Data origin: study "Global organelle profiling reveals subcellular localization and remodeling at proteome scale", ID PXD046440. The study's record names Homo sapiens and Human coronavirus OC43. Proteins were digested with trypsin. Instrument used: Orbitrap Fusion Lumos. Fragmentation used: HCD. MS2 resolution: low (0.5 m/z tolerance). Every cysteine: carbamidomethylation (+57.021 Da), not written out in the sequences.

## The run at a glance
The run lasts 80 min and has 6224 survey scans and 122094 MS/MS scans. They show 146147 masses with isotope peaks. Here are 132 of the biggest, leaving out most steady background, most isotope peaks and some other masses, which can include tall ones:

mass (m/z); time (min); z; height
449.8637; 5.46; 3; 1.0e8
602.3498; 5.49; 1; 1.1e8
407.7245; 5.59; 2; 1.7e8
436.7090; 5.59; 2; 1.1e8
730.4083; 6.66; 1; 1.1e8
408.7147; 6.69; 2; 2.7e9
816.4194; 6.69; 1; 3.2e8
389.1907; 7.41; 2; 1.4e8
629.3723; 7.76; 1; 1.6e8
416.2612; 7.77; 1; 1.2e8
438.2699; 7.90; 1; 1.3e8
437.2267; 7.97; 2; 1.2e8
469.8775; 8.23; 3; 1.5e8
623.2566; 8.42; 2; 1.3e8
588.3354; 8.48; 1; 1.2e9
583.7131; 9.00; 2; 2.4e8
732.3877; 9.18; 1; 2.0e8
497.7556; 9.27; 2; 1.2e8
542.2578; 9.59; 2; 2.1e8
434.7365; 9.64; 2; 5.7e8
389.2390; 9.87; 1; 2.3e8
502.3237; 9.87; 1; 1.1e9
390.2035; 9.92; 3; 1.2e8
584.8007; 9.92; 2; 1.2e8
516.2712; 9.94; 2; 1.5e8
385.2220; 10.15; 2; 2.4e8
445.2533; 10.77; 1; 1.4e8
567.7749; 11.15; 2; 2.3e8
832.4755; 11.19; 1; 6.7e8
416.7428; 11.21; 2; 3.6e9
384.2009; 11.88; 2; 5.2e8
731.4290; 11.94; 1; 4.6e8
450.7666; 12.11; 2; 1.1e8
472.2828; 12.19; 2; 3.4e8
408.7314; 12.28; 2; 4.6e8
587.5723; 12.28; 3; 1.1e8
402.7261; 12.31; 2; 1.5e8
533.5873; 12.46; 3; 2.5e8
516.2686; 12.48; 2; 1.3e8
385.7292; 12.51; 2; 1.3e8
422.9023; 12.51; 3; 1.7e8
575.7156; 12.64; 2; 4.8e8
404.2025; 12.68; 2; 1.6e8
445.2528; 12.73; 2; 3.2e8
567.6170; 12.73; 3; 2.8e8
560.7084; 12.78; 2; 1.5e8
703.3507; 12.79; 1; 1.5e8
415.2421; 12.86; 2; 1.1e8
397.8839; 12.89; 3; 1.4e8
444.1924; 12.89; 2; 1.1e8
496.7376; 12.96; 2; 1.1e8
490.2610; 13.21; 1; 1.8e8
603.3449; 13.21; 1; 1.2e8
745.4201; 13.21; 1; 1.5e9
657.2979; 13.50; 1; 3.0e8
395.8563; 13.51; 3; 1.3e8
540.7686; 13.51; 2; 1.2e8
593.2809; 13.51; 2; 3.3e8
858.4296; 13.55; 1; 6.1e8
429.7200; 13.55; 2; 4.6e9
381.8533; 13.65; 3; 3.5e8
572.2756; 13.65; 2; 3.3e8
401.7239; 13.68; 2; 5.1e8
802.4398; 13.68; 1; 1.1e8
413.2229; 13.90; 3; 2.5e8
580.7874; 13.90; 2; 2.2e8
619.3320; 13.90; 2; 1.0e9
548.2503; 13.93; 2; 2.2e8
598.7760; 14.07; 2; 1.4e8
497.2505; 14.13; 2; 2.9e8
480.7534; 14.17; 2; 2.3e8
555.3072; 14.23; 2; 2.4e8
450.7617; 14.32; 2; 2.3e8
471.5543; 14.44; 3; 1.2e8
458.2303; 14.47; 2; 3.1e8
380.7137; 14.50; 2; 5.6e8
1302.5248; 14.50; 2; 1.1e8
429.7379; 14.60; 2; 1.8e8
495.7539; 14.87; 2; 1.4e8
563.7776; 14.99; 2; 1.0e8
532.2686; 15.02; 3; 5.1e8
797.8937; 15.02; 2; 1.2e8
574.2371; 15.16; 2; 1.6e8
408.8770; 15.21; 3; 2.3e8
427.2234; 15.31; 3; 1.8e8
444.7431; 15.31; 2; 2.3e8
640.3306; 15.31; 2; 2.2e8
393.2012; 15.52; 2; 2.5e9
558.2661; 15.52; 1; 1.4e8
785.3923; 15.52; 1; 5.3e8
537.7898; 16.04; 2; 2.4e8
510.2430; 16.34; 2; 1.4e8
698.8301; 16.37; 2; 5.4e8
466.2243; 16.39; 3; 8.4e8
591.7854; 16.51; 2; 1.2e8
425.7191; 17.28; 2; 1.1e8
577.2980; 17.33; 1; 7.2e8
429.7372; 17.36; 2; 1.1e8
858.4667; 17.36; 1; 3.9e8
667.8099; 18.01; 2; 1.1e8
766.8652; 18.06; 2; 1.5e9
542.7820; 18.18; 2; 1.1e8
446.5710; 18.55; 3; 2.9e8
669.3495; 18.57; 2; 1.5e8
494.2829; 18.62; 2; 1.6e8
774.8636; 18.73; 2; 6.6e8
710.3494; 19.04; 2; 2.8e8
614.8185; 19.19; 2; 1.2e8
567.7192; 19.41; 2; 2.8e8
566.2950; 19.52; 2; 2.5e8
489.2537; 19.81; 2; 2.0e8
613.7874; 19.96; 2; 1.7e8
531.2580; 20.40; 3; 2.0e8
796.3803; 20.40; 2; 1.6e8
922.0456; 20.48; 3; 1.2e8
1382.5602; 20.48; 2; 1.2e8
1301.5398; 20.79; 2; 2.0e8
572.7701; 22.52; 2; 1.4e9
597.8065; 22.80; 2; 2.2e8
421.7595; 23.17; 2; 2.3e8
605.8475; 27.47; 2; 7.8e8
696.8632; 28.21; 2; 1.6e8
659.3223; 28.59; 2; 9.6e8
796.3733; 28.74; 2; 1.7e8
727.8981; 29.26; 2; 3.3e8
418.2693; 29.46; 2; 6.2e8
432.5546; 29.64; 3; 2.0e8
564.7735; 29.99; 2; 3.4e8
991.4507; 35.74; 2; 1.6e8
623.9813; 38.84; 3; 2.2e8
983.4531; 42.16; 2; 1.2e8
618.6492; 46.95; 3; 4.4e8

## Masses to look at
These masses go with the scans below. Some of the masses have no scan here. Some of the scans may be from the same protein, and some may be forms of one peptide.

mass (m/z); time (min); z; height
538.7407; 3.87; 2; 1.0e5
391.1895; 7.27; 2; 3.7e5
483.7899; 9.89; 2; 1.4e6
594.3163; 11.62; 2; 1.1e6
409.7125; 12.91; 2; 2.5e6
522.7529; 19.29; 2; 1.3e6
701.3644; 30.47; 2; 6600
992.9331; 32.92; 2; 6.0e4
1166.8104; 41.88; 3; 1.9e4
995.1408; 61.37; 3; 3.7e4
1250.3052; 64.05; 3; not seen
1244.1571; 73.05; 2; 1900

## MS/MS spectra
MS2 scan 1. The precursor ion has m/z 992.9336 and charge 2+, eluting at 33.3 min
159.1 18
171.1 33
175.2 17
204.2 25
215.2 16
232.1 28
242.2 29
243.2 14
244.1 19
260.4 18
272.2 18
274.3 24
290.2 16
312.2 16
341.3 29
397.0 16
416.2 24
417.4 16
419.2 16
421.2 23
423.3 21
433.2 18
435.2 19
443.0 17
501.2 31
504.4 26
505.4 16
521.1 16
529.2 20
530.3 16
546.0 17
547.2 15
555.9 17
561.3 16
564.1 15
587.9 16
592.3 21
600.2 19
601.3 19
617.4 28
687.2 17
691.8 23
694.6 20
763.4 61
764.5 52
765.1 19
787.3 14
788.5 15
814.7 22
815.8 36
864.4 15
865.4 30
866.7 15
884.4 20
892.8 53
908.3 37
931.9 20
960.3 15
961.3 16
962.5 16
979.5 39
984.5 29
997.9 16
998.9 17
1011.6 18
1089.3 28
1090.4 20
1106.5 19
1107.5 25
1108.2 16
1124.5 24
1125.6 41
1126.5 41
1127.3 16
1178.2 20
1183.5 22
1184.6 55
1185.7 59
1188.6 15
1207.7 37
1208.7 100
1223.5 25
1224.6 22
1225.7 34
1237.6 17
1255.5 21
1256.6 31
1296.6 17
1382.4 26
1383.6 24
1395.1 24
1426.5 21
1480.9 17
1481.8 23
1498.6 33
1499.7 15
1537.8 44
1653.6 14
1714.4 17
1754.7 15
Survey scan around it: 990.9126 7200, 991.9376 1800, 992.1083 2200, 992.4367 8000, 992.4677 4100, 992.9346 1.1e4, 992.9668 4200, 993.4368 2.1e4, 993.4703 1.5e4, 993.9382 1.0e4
Annotation: y(6) at 763.4; y(10) at 1207.7; y(2)-H2O at 242.2; b(2) at 232.1; a(2) at 204.2; b(6) at 592.3; y(3) at 423.3; y(9) at 1106.5; y(2) at 260.4; immonium W at 159.1; y(12) at 1480.9; a(6) at 564.1; y(7) at 864.4
Call: ACTGDSWTQNTPNEYIK 85%; else none of these 15%

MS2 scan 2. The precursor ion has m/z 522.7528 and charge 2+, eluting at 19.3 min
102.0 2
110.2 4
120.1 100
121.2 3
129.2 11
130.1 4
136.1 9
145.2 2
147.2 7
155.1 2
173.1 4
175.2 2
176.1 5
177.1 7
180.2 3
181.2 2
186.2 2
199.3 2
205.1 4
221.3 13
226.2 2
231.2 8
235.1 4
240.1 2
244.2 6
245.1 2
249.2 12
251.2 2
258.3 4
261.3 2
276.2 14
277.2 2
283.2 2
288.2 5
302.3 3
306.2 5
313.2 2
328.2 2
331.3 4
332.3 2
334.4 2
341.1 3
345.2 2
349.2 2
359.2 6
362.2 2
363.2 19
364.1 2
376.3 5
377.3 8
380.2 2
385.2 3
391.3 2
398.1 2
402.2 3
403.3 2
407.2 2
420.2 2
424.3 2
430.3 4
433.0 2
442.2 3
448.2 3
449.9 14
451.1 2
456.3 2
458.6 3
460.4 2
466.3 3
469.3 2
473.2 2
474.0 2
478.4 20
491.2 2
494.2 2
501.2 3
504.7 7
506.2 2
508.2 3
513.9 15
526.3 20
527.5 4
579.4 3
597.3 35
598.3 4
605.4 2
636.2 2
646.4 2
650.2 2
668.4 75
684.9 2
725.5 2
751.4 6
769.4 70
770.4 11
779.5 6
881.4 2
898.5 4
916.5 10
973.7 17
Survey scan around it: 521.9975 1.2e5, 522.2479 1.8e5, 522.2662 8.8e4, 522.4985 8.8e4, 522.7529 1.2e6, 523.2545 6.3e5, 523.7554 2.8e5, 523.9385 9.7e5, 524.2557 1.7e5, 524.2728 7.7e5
Annotation: immonium F at 120.1; y(6) at 668.4; y(7) at 769.4; y(5) at 597.3; y(9)-H2O^2 at 478.4; y(4) at 526.3; y(3) at 363.2; precursor-H2O^2 at 513.9; y(8)-H2O^2 at 449.9; y(2) or b(3) at 276.2; y(7)+i at 770.4; b(2) at 129.2; y(8) at 916.5; immonium Y at 136.1; b(4) at 377.3; y(1) at 147.2; b(4)-H2O at 359.2; b(5)-H2O at 430.3; y(5)+i at 598.3; b(6)-H2O at 501.2; b(5) at 448.2; y(5)-H2O at 579.4; y(3)-H2O at 345.2; a(4) at 349.2; y(3)+i at 364.1
Call: AGFTAAYSEK 99%

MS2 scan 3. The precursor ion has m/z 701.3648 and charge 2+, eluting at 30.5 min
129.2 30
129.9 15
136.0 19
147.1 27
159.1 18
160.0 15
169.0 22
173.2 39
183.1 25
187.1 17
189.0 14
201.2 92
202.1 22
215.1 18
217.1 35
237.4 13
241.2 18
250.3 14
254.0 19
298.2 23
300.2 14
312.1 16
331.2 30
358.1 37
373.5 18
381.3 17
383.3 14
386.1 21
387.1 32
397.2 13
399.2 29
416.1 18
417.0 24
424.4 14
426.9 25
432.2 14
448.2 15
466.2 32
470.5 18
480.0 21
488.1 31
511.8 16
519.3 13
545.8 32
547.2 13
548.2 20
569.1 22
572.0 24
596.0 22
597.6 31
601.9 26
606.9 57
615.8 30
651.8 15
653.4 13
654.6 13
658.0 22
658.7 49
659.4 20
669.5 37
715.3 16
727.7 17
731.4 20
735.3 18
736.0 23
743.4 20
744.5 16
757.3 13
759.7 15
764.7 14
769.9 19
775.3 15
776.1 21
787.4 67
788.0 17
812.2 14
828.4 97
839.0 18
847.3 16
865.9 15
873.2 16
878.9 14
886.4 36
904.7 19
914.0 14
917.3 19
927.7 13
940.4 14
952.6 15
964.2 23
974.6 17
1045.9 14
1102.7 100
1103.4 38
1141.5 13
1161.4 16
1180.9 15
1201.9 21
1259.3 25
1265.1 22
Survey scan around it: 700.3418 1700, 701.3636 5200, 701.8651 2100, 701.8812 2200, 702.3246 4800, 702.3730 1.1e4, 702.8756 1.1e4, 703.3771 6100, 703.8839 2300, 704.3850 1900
Annotation: y(11) at 1102.7; b(2) at 201.2; y(8) at 787.4; y(7) at 658.7; a(2) at 173.2; y(9) at 886.4; b(4) at 387.1; y(5) at 488.1; y(1)-H2O at 129.2; y(1) at 147.1; b(2)-H2O at 183.1; b(3) at 300.2
Call: EAVSEVELGGNGLK 99%

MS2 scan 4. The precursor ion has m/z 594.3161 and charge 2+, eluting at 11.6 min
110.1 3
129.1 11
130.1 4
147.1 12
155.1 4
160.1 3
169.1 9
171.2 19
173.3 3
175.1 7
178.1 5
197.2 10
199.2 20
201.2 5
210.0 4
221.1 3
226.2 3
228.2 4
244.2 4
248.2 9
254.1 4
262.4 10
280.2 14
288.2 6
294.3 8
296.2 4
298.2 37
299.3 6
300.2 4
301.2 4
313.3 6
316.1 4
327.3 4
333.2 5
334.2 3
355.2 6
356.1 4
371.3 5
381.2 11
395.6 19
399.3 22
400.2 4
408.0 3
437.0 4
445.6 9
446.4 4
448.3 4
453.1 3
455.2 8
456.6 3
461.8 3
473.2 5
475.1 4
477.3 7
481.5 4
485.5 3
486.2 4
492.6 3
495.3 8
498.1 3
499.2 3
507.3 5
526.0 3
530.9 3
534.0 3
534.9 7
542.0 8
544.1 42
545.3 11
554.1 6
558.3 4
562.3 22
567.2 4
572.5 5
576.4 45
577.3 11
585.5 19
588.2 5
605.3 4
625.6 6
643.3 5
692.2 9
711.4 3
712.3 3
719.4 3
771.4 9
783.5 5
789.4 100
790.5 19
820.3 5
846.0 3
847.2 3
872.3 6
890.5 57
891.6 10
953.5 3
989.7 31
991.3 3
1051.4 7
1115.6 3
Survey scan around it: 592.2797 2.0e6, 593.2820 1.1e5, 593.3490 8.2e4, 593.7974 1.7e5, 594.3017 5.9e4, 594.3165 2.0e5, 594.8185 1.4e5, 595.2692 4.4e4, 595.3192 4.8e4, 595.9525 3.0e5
Annotation: y(8) at 789.4; y(9) at 890.5; y(11)^2 at 544.1; b(3) at 298.2; y(10) at 989.7; b(4) at 399.3; b(2) at 199.2; y(8)^2 at 395.6; a(2) at 171.2; precursor-H2O^2 at 585.5; y(8)+i at 790.5; b(3)-H2O at 280.2; y(1) at 147.1; b(4)-H2O at 381.2; y(1)-H2O at 129.1; y(9)+i at 891.6; y(8)-H2O at 771.4; y(2) at 248.2; y(10)^2 at 495.3; y(6)-H2O^2 at 294.3; y(5) at 477.3; a(4) at 371.3; y(3)-H2O at 301.2; y(6) at 605.3; b(4)+i at 400.2; b(7) at 711.4
Call: TPVTPSQGTATK 99%

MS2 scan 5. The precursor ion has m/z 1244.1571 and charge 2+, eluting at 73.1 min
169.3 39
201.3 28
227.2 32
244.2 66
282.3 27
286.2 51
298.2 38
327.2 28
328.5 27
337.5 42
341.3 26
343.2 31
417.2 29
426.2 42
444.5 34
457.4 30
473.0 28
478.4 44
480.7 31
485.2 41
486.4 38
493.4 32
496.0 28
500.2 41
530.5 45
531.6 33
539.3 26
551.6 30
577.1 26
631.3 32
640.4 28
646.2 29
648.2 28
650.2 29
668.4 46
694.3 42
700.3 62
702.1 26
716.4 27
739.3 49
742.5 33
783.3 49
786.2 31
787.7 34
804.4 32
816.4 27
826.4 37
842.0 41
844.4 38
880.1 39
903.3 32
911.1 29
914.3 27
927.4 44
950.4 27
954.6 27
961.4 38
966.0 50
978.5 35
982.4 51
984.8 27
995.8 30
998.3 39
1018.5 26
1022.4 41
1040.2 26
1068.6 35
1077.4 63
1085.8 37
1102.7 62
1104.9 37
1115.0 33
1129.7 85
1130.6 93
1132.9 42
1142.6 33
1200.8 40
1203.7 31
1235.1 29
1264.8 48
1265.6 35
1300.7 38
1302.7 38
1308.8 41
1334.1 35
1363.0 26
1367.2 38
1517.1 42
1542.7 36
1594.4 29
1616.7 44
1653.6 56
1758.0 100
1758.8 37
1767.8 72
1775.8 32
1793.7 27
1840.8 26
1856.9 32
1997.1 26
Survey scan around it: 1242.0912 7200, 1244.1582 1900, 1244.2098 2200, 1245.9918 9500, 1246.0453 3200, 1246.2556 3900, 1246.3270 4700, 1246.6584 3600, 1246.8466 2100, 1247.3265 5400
Annotation: y(17) at 1758.0; y(2) at 244.2; b(3)-H2O at 286.2; b(5) at 530.5; y(4) at 478.4; y(12) at 1308.8; b(9) at 844.4; y(9) at 961.4; y(17)+i at 1758.8; y(14) at 1542.7; b(8) at 787.7; b(6) at 631.3; y(18) at 1856.9; b(4) at 417.2; y(12)-H2O^2 at 646.2; precursor-H2O^2 at 1235.1; y(6) at 648.2; a(9) at 816.4
Call: ATMILTVGGTAYAIYELAVASFPK 99%

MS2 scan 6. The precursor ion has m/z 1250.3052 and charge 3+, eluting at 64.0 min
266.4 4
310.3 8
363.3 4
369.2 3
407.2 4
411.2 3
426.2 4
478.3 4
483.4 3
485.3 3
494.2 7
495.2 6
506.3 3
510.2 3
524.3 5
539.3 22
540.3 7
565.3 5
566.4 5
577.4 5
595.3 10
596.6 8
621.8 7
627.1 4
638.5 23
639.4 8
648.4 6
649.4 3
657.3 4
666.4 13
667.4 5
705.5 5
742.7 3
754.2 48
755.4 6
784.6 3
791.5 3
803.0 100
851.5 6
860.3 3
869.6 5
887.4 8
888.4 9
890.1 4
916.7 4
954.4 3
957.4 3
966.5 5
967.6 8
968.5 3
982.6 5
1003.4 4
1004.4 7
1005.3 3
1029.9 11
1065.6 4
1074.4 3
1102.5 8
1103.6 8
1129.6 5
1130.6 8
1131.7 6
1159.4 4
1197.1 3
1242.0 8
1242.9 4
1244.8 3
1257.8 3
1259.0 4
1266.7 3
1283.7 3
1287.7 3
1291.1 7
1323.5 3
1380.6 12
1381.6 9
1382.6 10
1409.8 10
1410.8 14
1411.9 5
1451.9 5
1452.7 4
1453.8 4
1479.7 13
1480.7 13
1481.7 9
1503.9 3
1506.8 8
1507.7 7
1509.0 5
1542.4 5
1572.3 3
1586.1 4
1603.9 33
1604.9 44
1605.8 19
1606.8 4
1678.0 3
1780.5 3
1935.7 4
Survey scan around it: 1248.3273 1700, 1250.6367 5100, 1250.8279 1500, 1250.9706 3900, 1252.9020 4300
Annotation: none
Call: none found

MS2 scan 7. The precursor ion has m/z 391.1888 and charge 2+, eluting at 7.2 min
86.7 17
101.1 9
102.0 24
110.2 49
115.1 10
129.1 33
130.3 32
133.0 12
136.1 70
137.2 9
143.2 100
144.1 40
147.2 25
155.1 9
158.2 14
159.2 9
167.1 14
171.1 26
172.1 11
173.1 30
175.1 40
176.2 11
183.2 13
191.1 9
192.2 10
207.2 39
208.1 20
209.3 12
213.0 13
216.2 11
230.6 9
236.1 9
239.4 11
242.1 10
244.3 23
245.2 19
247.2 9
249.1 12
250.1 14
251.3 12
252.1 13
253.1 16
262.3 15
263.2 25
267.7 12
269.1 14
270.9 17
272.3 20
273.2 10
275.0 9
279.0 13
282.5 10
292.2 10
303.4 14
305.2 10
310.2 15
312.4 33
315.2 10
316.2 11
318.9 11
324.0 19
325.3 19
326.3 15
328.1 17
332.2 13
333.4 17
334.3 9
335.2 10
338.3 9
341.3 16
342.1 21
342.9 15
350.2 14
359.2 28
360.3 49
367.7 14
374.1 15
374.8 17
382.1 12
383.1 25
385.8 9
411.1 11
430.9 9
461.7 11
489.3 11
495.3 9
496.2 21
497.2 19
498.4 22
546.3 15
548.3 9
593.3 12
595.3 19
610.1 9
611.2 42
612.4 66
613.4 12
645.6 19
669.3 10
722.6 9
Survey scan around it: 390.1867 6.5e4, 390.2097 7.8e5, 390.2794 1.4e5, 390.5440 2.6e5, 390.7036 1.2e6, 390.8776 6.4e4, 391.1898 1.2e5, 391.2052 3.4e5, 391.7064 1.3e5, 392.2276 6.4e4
Annotation: immonium H at 110.2; y(1) or b(2) at 175.1; y(2) or b(3) at 312.4; a(2) at 147.2
Call: SSHSAHR 45%; else none of these 55%

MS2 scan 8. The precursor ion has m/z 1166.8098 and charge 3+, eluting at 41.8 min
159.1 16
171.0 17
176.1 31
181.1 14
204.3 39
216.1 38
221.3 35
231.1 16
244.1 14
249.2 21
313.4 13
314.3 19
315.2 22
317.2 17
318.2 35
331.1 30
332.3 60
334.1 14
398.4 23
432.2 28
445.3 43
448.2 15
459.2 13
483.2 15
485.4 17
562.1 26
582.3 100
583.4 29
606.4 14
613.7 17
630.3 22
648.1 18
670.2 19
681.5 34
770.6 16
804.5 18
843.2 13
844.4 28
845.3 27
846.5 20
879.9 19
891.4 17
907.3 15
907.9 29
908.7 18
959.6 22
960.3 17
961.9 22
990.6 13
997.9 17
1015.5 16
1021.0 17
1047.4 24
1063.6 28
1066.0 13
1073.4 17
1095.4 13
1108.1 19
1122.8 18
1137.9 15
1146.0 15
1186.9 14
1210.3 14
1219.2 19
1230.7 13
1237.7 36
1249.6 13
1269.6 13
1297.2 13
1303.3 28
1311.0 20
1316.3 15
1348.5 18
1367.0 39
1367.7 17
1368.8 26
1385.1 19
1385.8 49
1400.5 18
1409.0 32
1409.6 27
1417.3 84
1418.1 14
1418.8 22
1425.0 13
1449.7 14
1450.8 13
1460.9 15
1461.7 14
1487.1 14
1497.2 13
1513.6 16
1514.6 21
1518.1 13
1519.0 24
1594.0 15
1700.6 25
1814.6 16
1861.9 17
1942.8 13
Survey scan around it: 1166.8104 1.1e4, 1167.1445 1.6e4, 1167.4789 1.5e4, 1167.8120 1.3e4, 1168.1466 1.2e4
Annotation: y(5) at 582.3; y(24)^2 at 1417.3; y(3) at 332.3; y(4) at 445.3; y(2) at 204.3; y(11) at 1367.0; y(10) at 1237.7; a(2) at 221.3; b(3)-H2O at 318.2; y(6) at 681.5; y(5)+i at 583.4; b(10) or y(18)-H2O^2 at 1063.6; y(7) at 844.4; b(24)^2 at 1409.6; y(23)^2 at 1368.8; y(9)^2 at 562.1; y(8) at 959.6; b(2) at 249.2; y(22)^2 at 1311.0; y(3)-H2O at 314.3; y(9) or b(20)-H2O^2 at 1122.8; immonium W at 159.1; y(17)^2 at 1015.5; y(25)^2 at 1460.9; y(16) at 1942.8
Call: FTSQDSPDGQYENSEGGWM[Oxidation]EDYDYVHLQGK 99%

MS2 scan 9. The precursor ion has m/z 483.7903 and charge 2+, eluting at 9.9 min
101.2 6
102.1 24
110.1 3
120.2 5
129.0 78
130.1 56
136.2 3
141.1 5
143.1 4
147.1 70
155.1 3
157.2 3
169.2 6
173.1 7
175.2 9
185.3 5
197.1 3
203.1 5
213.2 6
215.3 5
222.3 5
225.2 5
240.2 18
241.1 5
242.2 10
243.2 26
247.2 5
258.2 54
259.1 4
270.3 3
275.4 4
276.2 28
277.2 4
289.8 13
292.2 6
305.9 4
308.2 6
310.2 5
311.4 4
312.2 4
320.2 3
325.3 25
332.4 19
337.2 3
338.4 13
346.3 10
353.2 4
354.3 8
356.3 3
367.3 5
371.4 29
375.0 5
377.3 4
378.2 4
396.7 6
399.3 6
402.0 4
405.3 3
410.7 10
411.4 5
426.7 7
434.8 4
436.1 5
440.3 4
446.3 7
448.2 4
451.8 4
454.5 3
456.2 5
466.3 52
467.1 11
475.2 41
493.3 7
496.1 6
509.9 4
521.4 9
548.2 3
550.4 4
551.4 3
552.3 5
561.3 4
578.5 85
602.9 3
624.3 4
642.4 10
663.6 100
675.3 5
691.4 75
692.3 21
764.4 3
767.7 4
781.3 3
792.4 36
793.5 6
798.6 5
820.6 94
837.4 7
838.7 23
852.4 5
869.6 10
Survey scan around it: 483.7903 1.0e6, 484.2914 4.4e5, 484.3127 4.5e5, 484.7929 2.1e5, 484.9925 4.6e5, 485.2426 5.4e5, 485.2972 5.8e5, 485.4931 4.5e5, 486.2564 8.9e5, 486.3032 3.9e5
Annotation: b(8) at 820.6; b(6) at 578.5; y(1)-H2O at 129.0; b(7) at 691.4; y(1) at 147.1; precursor-H2O^2 at 475.2; y(3)-H2O at 371.4; y(2) at 276.2; b(3) at 325.3; b(7)+i at 692.3; b(6)^2 at 289.8; b(7)^2 at 346.3; y(8) at 869.6; y(6) at 642.4; b(5) at 521.4; y(4) at 446.3; b(3)-NH3 at 308.2; b(2) at 169.2; a(2) at 141.1; y(7) at 798.6; b(4)-NH3 at 405.3
Call: PARPVGIEK 99%

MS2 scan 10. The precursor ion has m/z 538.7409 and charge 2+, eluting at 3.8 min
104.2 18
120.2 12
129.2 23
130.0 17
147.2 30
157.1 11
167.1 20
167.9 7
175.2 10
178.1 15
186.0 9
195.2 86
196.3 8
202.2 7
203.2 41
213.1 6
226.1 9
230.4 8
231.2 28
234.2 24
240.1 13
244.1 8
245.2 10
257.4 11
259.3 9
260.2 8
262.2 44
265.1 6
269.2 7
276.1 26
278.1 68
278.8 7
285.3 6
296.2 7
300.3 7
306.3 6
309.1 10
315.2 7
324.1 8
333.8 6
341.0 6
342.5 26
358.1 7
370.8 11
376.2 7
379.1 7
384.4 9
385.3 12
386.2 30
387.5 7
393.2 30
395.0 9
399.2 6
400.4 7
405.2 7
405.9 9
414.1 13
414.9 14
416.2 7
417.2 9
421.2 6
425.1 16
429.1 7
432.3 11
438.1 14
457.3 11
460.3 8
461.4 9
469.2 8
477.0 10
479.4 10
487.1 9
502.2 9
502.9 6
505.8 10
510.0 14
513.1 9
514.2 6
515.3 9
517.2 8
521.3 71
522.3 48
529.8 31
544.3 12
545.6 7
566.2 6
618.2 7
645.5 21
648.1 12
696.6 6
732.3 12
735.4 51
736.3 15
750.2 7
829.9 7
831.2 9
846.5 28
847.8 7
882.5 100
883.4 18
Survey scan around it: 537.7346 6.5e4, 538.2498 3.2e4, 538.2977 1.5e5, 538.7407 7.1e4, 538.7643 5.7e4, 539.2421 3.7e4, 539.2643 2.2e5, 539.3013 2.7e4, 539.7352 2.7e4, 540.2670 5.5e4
Annotation: y(7) at 882.5; b(2) at 195.2; y(6) at 735.4; precursor-H2O^2 at 529.8; y(2) at 276.1; a(2) at 167.1; y(7)+i at 883.4; y(6)+i at 736.3; immonium F at 120.2; y(1) at 175.2; b(3)-H2O at 324.1; y(3) at 405.2; b(4) at 429.1
Call: GHFSENETR 99%

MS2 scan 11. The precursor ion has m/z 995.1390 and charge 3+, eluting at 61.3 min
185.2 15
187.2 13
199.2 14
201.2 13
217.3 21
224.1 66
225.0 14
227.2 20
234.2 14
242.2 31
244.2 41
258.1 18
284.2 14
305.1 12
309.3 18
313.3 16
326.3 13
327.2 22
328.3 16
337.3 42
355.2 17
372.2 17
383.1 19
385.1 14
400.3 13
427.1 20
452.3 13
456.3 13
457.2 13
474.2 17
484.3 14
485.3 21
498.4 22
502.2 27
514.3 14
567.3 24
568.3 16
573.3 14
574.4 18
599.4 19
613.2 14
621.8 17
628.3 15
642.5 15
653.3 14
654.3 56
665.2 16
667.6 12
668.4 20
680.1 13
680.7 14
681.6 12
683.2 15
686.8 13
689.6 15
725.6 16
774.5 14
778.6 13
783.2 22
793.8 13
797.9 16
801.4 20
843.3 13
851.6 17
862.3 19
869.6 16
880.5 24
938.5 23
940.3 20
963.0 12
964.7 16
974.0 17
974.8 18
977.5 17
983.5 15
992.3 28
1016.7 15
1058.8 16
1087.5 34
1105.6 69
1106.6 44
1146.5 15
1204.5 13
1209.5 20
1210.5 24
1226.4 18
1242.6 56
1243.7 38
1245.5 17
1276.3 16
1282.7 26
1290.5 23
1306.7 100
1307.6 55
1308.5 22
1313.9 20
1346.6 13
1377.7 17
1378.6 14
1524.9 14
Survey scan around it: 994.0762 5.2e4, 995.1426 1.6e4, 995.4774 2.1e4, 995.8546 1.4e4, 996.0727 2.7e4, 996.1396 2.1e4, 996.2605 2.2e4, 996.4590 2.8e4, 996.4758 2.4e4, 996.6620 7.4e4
Annotation: y(13) at 1306.7; b(11) at 1105.6; y(13)+i at 1307.6; b(11)+i at 1106.6; y(8) at 880.5; y(5) at 567.3; y(19)^2 at 940.3; y(12) or b(25)^2 at 1209.5; b(3) at 258.1; y(14) at 1377.7; y(9)-NH3 at 977.5; y(14)^2 at 689.6; y(15) at 1524.9; y(2) at 234.2; y(5)^2 at 284.2; y(14)+i at 1378.6; b(14) at 1346.6; y(4) at 452.3; b(2) at 201.2; y(3) at 305.1
Call: EAGCSSETGLLPGSIFAPSGANSLLDM[Oxidation]ASK 99%

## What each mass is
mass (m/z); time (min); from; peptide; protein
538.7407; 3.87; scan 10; GHFSENETR; STK33
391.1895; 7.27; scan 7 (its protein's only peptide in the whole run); SSHSAHR (only a guess); ADGRD1, if the peptide is right (rests on one peptide)
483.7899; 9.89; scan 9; PARPVGIEK; IGF2R
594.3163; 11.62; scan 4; TPVTPSQGTATK; STK33
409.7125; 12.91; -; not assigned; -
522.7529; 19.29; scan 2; AGFTAAYSEK; IGF2R
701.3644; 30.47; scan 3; EAVSEVELGGNGLK; MTCL2
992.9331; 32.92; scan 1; ACTGDSWTQNTPNEYIK; MTCL2
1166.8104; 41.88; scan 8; FTSQDSPDGQYENSEGGWM[Oxidation]EDYDYVHLQGK; BCAR1
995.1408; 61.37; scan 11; EAGCSSETGLLPGSIFAPSGANSLLDM[Oxidation]ASK; CWC25
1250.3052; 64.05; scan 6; not assigned; -
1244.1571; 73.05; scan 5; ATMILTVGGTAYAIYELAVASFPK; COX7A2

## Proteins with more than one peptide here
- Scans 1 and 3: 2 peptides of Microtubule cross-linking factor 2 (MTCL2, O94964). These scans cover residues 963-979 and 1147-1160 of its 1661 residues.
- Scans 2 and 9: 2 peptides of Cation-independent mannose-6-phosphate receptor (IGF2R, P11717). These scans cover residues 1001-1009 and 1536-1545 of its 2491 residues.
- Scans 4 and 10: 2 peptides of Serine/threonine-protein kinase 33 (STK33, Q9BYT3). These scans cover residues 208-216 and 488-499 of its 514 residues.